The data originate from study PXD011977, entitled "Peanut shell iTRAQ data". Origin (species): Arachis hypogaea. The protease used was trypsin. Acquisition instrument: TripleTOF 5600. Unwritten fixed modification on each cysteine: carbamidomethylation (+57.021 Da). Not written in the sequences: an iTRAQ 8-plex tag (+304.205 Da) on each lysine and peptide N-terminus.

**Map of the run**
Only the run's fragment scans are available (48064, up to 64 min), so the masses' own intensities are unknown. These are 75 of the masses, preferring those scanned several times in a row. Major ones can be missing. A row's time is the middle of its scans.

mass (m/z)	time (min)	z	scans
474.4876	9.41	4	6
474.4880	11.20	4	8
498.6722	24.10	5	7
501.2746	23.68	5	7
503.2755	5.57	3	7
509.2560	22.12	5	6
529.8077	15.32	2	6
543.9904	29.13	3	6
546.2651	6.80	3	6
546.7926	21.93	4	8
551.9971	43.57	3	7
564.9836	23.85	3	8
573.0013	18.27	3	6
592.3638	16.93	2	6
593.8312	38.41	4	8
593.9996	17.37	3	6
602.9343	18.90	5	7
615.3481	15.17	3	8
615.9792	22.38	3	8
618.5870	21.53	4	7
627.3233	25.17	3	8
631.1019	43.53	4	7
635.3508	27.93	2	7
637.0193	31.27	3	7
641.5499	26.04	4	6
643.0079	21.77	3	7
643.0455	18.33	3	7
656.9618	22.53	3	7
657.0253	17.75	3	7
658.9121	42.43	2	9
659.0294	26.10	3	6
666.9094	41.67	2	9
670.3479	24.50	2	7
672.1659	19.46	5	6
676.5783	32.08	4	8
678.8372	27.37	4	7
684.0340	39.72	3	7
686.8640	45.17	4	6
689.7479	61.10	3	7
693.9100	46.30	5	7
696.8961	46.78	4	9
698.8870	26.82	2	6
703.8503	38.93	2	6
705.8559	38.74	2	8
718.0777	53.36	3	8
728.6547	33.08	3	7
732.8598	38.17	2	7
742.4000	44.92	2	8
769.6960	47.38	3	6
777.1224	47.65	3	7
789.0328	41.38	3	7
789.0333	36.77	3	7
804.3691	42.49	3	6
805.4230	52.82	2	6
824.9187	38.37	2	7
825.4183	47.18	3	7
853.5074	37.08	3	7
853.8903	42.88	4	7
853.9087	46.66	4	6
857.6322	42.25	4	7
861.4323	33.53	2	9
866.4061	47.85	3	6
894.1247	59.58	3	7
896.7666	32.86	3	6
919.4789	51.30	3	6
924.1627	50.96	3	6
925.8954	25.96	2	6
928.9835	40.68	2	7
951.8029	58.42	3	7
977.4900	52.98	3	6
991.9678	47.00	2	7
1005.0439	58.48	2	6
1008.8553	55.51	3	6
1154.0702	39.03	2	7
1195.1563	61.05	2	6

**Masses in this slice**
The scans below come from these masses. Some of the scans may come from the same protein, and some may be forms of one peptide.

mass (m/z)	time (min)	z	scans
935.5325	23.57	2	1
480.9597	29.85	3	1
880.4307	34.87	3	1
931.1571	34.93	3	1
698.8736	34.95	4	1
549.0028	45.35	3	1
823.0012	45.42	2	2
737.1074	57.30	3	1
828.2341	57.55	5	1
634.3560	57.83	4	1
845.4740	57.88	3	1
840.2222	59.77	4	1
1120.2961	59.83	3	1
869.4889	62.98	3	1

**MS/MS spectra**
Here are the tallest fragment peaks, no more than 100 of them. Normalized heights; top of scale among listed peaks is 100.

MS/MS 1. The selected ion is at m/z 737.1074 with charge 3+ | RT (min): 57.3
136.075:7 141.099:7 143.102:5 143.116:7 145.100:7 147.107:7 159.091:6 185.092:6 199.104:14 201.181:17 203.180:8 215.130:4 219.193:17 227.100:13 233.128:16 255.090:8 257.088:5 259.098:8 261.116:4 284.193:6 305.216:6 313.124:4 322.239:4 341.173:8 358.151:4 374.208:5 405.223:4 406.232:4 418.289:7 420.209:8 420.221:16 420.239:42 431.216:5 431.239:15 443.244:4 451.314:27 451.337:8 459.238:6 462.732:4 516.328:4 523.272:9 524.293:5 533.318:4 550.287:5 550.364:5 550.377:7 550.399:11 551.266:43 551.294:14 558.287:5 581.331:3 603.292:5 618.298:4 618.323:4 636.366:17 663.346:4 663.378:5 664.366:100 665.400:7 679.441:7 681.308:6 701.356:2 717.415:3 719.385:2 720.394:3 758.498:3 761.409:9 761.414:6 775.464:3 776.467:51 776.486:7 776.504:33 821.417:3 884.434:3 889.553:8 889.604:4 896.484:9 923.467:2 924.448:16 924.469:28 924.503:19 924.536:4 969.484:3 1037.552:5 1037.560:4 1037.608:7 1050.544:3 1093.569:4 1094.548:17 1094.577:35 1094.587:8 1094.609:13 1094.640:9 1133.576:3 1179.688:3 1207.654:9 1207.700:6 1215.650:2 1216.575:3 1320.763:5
Peak labels: 136.08 = imm(Y), 284.19 = internal-IGL, 374.21 = internal-IPY, 420.24 = b1, 451.31 = y1, 550.38 = y2, 636.37 = a3, 664.37 = b3, 679.44 = y3, 761.41 = b4, 776.49 = y4, 889.55 = y5, 896.48 = a5, 924.47 = b5, 1037.56 = b6, 1094.59 = b7, 1207.65 = b8, 1320.76 = b9
Peptide: DMIPYIGLLLPEVK - firm, 99%

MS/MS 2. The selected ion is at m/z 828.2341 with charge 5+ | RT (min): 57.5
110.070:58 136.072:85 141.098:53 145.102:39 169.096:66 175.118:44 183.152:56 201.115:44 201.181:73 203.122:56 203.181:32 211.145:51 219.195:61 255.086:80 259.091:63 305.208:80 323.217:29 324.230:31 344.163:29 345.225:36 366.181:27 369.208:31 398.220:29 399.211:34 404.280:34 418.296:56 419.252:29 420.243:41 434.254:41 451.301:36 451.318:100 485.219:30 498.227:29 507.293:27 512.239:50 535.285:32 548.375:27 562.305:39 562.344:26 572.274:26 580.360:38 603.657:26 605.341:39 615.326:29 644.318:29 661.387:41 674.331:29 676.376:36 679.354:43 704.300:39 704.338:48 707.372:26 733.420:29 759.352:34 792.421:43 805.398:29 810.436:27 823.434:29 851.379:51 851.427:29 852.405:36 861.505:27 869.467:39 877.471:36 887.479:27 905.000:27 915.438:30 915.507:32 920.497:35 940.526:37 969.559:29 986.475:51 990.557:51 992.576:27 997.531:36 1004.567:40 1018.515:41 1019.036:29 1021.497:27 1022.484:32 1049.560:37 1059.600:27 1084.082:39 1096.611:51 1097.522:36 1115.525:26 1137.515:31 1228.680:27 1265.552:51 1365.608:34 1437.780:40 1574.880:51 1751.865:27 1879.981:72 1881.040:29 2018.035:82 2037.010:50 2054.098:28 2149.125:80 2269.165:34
Peak labels: 110.07 = imm(H), 175.12 = y1, 324.23 = internal-LPL, 420.24 = b1, 562.31 = b3, 603.66 = b15(3+), 605.34 = b10(2+), 704.30 = y5, 851.38 = y6, 869.47 = b14(2+), 905.00 = b15(2+), 997.53 = b8, 1018.52 = b18-H2O(2+), 1021.50 = y8, 1084.08 = b19(2+), 1096.61 = b9, 1265.55 = y10, 1437.78 = b12, 1574.88 = b13, 1879.98 = b16, 2054.10 = b18, 2149.13 = b19-H2O
Peptide: DAALGAGHVLVEHYAASSLPLLLPAVEDGIFNDNWR with an M+2 precursor - good, 90%

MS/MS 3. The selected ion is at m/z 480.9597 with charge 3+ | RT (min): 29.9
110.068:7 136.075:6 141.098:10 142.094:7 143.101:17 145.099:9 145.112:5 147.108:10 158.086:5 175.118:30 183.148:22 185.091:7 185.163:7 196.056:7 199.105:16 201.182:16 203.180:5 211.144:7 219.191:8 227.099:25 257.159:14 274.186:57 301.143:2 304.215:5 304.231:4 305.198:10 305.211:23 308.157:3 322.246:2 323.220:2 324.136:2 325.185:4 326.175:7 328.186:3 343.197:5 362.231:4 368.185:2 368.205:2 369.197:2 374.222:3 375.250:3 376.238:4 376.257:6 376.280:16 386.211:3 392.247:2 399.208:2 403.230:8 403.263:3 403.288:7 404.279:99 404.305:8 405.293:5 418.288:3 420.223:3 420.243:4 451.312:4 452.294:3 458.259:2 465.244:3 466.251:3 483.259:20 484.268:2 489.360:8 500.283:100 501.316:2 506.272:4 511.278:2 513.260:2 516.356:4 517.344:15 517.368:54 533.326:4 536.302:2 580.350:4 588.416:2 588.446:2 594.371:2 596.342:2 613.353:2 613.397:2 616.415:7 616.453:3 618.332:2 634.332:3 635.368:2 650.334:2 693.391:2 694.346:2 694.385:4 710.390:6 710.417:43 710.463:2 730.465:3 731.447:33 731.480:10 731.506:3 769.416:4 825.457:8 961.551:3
Peak labels: 175.12 = y1, 183.15 = internal-PI-CO, 211.14 = internal-PI, 257.16 = y2-NH3, 274.19 = y2, 305.21 = intact tag, 328.19 = internal-LVD, 376.28 = a1, 386.21 = y3-NH3, 403.23 = y3, 404.28 = b1, 483.26 = y4-NH3, 500.28 = y4, 517.37 = b2, 536.30 = internal-PIPEV, 588.45 = a3, 596.34 = y5-NH3, 693.39 = y6-NH3, 710.42 = y6, 731.45 = b4, 825.46 = y7
Peptide: VLVDPIPEVR - firm, 99%

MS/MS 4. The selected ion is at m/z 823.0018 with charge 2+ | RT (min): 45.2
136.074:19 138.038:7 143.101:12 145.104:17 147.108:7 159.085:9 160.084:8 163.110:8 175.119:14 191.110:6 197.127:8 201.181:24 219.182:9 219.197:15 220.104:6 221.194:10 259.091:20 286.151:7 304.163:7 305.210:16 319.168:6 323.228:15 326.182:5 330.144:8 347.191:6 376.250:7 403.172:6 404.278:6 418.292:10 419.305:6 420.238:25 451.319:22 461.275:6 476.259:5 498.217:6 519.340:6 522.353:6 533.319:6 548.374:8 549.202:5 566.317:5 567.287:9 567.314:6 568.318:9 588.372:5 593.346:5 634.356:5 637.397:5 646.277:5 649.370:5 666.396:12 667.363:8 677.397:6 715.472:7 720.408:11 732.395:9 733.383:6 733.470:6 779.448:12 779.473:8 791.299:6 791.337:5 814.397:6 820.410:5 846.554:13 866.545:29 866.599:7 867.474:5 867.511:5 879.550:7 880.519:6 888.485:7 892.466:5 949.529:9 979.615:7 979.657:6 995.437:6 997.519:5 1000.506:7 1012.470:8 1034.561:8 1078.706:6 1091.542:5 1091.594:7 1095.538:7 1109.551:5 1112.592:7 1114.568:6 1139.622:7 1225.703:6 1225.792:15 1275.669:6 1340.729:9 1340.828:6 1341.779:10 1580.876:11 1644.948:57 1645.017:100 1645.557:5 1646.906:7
Peak labels: 175.12 = y1, 305.21 = intact tag, 376.25 = y7-H2O(2+), 420.24 = b1, 567.31 = b2, 779.47 = b4, 866.55 = y8, 979.62 = y9, 1078.71 = y10
Peptide: DFVIPITGPLIR - good, 90%

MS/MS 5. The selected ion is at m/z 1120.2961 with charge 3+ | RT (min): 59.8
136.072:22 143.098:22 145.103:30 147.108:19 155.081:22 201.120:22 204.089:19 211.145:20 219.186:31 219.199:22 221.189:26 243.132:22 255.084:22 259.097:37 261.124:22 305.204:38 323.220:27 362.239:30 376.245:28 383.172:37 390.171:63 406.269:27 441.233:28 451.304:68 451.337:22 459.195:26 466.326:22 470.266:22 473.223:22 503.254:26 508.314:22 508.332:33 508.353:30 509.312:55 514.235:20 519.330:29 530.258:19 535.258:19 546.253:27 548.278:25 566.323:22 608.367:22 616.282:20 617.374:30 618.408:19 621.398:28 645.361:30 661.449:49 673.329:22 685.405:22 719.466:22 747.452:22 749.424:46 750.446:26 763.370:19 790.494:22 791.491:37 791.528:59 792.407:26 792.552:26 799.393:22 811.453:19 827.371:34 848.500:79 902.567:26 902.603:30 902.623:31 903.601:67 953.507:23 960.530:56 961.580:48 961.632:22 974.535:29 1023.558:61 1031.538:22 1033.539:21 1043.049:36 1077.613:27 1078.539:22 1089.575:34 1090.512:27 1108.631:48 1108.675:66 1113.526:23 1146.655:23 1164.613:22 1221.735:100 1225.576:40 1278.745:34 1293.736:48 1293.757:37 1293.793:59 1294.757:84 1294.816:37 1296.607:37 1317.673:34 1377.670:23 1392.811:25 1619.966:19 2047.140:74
Peak labels: 136.07 = imm(Y), 508.33 = y2, 749.42 = b4, 791.53 = y5, 848.50 = b5, 961.58 = b6, 974.54 = y15-H2O(2+), 1031.54 = y16-H2O(2+), 1108.68 = b7, 1221.74 = b8, 1278.75 = b9, 1293.76 = y9, 1294.76 = y9 isotope, 1392.81 = b10
Peptide: TLTEVLFLGNNLDGCLPYEIGLLGK with an M+1 precursor - fair, 80% or TLTEVLFLGNN(deam)LDGCLPYEIGLLGK - speculative, 5%
Either deamidation, or the instrument picked a heavier isotope.

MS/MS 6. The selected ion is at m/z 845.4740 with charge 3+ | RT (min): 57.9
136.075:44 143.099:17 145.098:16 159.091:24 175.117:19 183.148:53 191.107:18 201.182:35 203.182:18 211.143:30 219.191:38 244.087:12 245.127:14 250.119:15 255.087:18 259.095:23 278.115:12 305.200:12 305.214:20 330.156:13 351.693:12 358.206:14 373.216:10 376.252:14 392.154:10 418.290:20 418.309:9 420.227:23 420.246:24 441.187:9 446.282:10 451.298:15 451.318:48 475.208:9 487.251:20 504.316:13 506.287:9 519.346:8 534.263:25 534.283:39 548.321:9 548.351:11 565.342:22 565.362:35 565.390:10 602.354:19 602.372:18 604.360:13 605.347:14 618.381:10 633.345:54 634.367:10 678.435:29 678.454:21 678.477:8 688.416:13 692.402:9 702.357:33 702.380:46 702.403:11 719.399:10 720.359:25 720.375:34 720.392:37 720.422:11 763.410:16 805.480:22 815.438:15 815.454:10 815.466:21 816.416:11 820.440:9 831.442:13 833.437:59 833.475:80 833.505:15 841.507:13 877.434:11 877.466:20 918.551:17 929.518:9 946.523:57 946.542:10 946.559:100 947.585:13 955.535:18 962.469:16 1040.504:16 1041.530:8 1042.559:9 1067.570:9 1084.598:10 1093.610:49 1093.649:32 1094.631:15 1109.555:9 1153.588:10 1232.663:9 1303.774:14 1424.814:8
Peak labels: 136.08 = imm(Y), 305.21 = intact tag, 420.25 = b1, 451.32 = y1, 506.29 = a2, 534.28 = b2, 565.36 = y2, 605.35 = a3, 633.35 = b3, 678.45 = y3, 702.38 = b4-H2O, 720.38 = b4, 815.45 = b5-H2O, 833.48 = b5, 841.51 = y4, 929.52 = b6-NH3, 946.56 = b6, 955.54 = y5, 1067.57 = y6-NH3, 1084.60 = y6, 1093.61 = b7, 1303.77 = b9
Peptide: DNVSLLFPIFENYLNK - firm, 99%

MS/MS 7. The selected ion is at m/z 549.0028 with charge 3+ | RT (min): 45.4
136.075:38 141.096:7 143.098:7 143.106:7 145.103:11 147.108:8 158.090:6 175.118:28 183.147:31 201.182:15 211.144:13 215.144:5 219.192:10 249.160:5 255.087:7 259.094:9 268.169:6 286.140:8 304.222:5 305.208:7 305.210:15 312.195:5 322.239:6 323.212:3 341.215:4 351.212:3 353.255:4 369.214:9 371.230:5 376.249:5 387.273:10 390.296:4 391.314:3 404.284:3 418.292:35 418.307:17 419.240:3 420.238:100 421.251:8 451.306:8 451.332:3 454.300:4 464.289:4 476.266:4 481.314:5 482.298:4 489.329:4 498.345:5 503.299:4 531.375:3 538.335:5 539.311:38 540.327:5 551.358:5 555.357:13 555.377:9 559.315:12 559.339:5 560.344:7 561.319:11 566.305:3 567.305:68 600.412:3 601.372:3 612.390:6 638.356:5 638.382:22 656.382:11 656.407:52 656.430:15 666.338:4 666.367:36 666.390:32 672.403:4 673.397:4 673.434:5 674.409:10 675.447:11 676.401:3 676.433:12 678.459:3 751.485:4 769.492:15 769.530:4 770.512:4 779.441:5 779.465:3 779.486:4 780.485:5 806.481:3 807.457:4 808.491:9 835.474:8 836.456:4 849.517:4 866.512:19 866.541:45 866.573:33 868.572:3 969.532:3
The same neutral mass as scan 4, in a different charge state and at about the same time. The peaks in common include scan 4's b1, b2, b4, y1 and y8.
Peak labels: 158.09 = y1-NH3, 175.12 = y1, 183.15 = internal-IP-CO, 211.14 = internal-IP, 305.21 = intact tag, 369.21 = internal-PITG, 376.25 = y7-H2O(2+), 420.24 = b1, 481.31 = y4-NH3, 498.35 = y4, 538.34 = y5-NH3, 539.31 = a2, 555.36 = y5, 567.31 = b2, 638.38 = a3, 656.41 = y6, 666.37 = b3, 751.49 = y7-H2O, 769.49 = y7, 779.47 = b4, 849.52 = y8-NH3, 866.54 = y8
Peptide: DFVIPITGPLIR - firm, 99%

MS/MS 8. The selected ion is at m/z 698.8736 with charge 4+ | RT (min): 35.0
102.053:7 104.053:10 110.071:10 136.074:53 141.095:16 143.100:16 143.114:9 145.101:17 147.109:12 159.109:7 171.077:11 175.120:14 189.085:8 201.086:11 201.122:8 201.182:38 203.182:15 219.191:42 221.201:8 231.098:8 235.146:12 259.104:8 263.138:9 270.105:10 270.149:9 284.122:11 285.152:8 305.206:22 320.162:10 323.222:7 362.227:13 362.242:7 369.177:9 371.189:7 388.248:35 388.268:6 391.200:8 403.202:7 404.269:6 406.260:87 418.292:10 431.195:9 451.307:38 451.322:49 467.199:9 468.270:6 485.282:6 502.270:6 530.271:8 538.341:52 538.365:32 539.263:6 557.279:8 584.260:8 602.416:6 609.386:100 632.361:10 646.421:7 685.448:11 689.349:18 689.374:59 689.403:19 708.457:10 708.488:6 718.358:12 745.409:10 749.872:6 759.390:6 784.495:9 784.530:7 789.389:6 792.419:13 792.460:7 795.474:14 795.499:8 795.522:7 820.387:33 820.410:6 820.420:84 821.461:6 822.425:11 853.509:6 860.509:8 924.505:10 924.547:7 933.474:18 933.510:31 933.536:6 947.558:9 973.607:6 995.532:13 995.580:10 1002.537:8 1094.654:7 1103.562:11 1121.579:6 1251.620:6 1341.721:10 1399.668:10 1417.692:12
Peak labels: 104.05 = imm(M), 136.07 = imm(Y), 320.16 = internal-GVY, 406.26 = b1, 431.20 = internal-EGML, 451.32 = y1, 538.34 = y2, 609.39 = y3, 632.36 = b3, 689.37 = b4, 708.46 = y4, 795.50 = y5, 820.42 = b5, 924.55 = y6, 933.51 = b6, 995.58 = y7, 1002.54 = b7-H2O, 1094.65 = y8, 1103.56 = b8-H2O, 1121.58 = b8, 1417.69 = b11-H2O
Peptide: TPEGMLSTEQGVYVAESVASK with an M+1 precursor - firm, 99%

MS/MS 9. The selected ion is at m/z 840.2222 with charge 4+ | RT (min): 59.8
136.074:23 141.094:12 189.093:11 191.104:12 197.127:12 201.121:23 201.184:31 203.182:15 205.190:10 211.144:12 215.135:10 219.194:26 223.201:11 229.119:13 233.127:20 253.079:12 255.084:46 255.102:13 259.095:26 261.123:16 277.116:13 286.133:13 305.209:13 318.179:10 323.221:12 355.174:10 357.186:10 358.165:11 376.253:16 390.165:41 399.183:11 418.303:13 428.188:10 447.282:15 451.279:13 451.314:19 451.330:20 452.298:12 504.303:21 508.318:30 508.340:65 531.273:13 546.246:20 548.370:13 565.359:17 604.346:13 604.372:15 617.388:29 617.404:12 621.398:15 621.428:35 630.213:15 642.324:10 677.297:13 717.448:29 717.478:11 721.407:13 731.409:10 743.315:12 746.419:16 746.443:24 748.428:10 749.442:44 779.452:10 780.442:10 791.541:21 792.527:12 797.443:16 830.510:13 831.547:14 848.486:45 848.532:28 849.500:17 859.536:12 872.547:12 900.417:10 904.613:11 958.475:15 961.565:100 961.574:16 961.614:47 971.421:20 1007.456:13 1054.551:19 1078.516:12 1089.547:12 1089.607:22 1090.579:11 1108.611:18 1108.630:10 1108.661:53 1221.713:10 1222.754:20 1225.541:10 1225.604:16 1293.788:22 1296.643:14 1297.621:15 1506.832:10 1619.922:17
Peak labels: 136.07 = imm(Y), 318.18 = internal-FLG, 390.17 = internal-PYE, 451.31 = y1, 508.32 = y7-H2O(2+), 508.34 = y2, 621.43 = y3, 717.48 = y4-NH3, 749.44 = b4, 791.54 = y5, 848.49 = b5, 904.61 = y6, 961.57 = b6, 1108.66 = b7, 1293.79 = y9, 1506.83 = b11, 1619.92 = b12
Peptide: TLTEVLFLGNNLDGCLPYEIGLLGK - firm, 99%

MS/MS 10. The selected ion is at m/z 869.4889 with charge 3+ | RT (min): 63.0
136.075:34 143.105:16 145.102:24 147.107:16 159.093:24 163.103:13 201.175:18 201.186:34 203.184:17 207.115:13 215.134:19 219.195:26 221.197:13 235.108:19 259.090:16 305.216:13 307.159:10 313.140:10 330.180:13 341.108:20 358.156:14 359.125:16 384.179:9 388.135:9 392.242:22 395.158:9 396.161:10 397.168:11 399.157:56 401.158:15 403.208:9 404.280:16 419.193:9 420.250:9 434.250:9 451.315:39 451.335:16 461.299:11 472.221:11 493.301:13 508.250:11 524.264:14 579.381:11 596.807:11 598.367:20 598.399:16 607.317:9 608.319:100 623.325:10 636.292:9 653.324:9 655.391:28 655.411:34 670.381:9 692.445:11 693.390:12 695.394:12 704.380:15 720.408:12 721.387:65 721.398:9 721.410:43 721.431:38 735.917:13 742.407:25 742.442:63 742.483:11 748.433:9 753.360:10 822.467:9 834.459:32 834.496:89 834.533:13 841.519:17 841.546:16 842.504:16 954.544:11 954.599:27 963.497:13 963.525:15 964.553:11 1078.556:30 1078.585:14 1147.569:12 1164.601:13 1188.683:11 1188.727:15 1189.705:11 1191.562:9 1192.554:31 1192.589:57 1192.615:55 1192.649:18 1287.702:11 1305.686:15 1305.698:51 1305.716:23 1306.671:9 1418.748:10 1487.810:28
Peak labels: 392.24 = b1, 451.32 = y1, 493.30 = b2, 608.32 = b3, 655.41 = y3, 721.40 = b4, 742.44 = y4, 822.47 = y12(2+), 834.50 = b5, 841.52 = y5, 954.60 = y6, 963.53 = b6, 1078.56 = b7, 1164.60 = a8, 1188.68 = y8, 1192.59 = b8, 1305.69 = b9, 1418.75 = b10, 1487.81 = b11-H2O
Peptide: STDIIEDNLISFLVSGFK - firm, 99%

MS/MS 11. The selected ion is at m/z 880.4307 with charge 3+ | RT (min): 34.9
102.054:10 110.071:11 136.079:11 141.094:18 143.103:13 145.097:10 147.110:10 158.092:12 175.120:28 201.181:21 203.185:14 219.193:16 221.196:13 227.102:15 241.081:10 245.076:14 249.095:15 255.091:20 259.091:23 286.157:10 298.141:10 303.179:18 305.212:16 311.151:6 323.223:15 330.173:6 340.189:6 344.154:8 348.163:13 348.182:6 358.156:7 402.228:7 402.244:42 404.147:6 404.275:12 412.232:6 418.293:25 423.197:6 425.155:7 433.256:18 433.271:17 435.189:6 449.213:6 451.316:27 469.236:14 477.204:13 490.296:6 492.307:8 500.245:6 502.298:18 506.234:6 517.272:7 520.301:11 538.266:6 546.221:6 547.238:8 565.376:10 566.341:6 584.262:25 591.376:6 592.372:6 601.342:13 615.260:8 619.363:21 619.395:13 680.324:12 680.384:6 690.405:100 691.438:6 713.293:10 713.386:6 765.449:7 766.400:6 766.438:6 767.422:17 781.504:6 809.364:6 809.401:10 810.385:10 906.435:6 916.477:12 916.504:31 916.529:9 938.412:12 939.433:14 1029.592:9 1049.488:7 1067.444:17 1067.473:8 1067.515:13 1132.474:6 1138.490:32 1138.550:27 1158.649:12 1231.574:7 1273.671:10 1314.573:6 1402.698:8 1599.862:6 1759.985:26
Peak labels: 102.05 = imm(E), 158.09 = y1-NH3, 175.12 = y1, 298.14 = internal-APE, 303.18 = y3, 305.21 = intact tag, 340.19 = internal-PEL, 402.24 = y4, 433.27 = b1, 435.19 = internal-YDVG, 492.31 = a2, 500.25 = y5-NH3, 502.30 = b2-H2O, 517.27 = y5, 520.30 = b2, 591.38 = a3, 619.36 = b3, 680.32 = y6, 690.41 = b4, 713.29 = internal-PELEDE, 809.36 = y7, 916.50 = b6, 938.41 = y8, 1029.59 = b7, 1067.47 = y9, 1138.49 = y10, 1158.65 = b8, 1273.67 = b9, 1402.70 = b10
Peptide: QSVAPELEDEVAEEEYDVGAR - good, 90%

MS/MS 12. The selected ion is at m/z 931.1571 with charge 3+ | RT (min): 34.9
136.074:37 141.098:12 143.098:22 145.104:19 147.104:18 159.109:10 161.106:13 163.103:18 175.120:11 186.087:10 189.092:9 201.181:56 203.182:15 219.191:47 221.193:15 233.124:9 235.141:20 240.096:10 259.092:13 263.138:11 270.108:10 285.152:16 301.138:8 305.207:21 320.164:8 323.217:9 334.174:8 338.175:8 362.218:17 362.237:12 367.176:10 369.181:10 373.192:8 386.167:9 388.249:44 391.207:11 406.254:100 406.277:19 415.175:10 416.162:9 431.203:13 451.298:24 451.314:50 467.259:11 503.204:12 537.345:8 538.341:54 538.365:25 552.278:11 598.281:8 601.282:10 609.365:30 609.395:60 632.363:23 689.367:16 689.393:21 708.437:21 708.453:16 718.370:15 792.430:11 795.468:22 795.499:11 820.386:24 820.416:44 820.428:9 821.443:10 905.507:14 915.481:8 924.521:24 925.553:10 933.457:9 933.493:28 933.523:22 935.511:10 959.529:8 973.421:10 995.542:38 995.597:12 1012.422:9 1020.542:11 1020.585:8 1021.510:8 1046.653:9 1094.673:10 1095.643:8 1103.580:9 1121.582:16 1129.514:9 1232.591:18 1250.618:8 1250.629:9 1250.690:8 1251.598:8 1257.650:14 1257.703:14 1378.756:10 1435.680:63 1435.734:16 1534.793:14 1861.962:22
Peak labels: 136.07 = imm(Y), 334.17 = internal-YVA, 406.25 = b1, 451.31 = y1, 538.34 = y2, 609.40 = y3, 632.36 = b3, 689.37 = b4, 708.45 = y4, 795.50 = y5, 820.42 = b5, 905.51 = a6, 915.48 = b6-H2O, 924.52 = y6, 933.49 = b6, 1020.54 = b7, 1103.58 = b8-H2O, 1121.58 = b8, 1232.59 = b9-H2O, 1250.63 = b9, 1257.70 = y9, 1435.68 = b11, 1534.79 = b12
Peptide: TPEGMLSTEQGVYVAESVASK - firm, 99%

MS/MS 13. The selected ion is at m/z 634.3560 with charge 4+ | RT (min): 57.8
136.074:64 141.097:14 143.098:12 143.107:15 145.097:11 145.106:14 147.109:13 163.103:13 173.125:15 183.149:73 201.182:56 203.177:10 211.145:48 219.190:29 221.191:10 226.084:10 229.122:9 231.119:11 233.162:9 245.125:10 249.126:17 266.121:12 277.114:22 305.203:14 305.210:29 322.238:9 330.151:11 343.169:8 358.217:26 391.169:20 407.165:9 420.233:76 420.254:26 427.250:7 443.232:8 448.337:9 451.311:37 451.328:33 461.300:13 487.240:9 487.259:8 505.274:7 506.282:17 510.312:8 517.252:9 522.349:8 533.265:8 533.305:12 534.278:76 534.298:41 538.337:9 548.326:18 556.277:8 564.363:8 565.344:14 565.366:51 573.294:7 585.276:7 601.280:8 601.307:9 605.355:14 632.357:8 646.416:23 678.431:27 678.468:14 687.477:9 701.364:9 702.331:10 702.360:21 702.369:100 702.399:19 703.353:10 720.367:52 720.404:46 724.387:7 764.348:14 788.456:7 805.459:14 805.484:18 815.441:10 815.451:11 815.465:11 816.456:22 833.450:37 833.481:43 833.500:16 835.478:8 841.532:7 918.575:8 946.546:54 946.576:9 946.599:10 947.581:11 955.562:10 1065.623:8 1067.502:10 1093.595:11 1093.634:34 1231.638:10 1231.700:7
Same neutral mass as scan 6, in a different charge state and at about the same time. Recurring here: scan 6's b2, b5, b6, b7, y1 and y2.
Peak labels: 136.07 = imm(Y), 420.23 = b1, 451.31 = y1, 487.26 = internal-PIFE, 506.28 = a2, 517.25 = b2-NH3, 534.28 = b2, 548.33 = y2-NH3, 565.37 = y2, 605.36 = a3, 702.37 = b4-H2O, 703.35 = b4-NH3, 815.45 = b5-H2O, 816.46 = b5-NH3, 833.48 = b5, 946.55 = b6, 955.56 = y5, 1065.62 = a7, 1093.63 = b7
Peptide: DNVSLLFPIFENYLNK - firm, 99%

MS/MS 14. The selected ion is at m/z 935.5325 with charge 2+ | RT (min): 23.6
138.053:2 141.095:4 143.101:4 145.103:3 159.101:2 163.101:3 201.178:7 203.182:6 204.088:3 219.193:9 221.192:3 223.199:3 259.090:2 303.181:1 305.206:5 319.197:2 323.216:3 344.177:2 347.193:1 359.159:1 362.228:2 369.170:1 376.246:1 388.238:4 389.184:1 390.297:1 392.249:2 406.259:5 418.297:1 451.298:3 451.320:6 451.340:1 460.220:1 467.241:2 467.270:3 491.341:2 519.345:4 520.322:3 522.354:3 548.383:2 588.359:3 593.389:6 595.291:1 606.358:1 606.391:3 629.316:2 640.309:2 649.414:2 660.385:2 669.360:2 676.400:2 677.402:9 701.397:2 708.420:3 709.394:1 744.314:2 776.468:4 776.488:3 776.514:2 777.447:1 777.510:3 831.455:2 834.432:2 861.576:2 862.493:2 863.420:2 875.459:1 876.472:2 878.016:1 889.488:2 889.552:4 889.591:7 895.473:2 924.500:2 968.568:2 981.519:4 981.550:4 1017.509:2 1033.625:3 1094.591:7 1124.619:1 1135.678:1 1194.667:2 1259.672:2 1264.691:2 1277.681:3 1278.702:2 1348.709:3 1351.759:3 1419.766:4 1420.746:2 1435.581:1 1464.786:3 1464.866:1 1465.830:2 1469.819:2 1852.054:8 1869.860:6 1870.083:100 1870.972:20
Peak labels: 406.26 = b1, 451.32 = y1, 491.34 = a2, 519.35 = b2, 522.35 = y2, 588.36 = b3-H2O, 593.39 = y3, 649.41 = a4, 677.40 = b4, 708.42 = y4, 776.49 = b5, 861.58 = a6, 889.55 = b6, 924.50 = y6, 981.52 = y7, 1033.63 = b8, 1094.59 = y8, 1259.67 = b10-H2O, 1264.69 = y10, 1277.68 = b10, 1348.71 = b11, 1351.76 = y11, 1419.77 = b12, 1870.08 = precursor
Peptide: TLSAVLGSEDAAK - firm, 99%

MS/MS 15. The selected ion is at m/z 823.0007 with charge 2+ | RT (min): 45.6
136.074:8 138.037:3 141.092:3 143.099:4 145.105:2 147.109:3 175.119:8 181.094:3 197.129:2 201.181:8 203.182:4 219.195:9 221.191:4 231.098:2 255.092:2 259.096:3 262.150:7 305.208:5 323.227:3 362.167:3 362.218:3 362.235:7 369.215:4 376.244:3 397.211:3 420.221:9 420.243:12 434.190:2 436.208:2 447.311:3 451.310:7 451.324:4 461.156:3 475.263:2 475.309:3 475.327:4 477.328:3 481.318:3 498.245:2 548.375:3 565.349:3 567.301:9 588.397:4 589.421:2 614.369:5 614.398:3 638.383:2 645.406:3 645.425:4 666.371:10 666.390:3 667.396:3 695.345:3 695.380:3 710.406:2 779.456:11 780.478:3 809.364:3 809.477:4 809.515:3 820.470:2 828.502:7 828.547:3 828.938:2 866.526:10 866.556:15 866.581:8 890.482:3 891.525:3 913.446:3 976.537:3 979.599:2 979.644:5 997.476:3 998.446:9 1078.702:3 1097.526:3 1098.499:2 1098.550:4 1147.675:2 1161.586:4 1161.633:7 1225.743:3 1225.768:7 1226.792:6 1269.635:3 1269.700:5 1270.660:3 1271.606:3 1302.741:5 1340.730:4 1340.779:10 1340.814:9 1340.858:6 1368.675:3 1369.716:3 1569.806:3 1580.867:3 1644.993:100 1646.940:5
The same neutral mass as scan 7, in a different charge state and at about the same time. Shared peaks include scan 7's b1, b2, b3, b4, y1 and y8.
Peak labels: 175.12 = y1, 376.24 = y7-H2O(2+), 420.24 = b1, 481.32 = y4-NH3, 567.30 = b2, 638.38 = a3, 666.37 = b3, 779.46 = b4, 866.56 = y8, 979.64 = y9, 1078.70 = y10, 1147.68 = b8, 1225.77 = y11, 1644.99 = precursor
Peptide: DFVIPITGPLIR - firm, 99%

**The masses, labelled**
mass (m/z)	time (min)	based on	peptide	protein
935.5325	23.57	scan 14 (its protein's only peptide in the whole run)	TLSAVLGSEDAAK	Inhibitor I9 domain-containing protein (A0A445AHU6) (rests on one peptide)
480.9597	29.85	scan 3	VLVDPIPEVR	TOG domain-containing protein (A0A445CP60)
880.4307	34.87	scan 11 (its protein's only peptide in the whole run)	QSVAPELEDEVAEEEYDVGAR	TFIIS N-terminal domain-containing protein (A0A444WVI7) (rests on one peptide)
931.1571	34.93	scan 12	TPEGMLSTEQGVYVAESVASK	TOG domain-containing protein (A0A445CP60)
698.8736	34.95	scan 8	TPEGMLSTEQGVYVAESVASK with an M+1 precursor	TOG domain-containing protein (A0A445CP60)
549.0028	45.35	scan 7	DFVIPITGPLIR	TOG domain-containing protein (A0A445CP60)
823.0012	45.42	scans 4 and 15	DFVIPITGPLIR	TOG domain-containing protein (A0A445CP60)
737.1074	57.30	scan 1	DMIPYIGLLLPEVK	TOG domain-containing protein (A0A445CP60)
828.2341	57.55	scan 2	DAALGAGHVLVEHYAASSLPLLLPAVEDGIFNDNWR with an M+2 precursor	TOG domain-containing protein (A0A445CP60)
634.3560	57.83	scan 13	DNVSLLFPIFENYLNK	TOG domain-containing protein (A0A445CP60)
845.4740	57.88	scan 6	DNVSLLFPIFENYLNK	TOG domain-containing protein (A0A445CP60)
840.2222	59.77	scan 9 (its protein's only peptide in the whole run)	TLTEVLFLGNNLDGCLPYEIGLLGK	Uncharacterized protein (A0A445EST4) (rests on one peptide)
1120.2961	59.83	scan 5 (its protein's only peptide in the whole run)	TLTEVLFLGNNLDGCLPYEIGLLGK with an M+1 precursor (uncertain)	Uncharacterized protein (A0A445EST4) (rests on one peptide)
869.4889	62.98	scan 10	STDIIEDNLISFLVSGFK	TOG domain-containing protein (A0A445CP60)

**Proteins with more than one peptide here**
- Scans 1, 2, 3, 4, 6, 7, 8, 10, 12, 13 and 15: 7 peptides of TOG domain-containing protein (Ahy_A06g027591, A0A445CP60). These scans cover residues 406-423, 760-780, 1282-1297, 1645-1658, 1660-1669, 1788-1823 and 2300-2311 of its 2713 residues.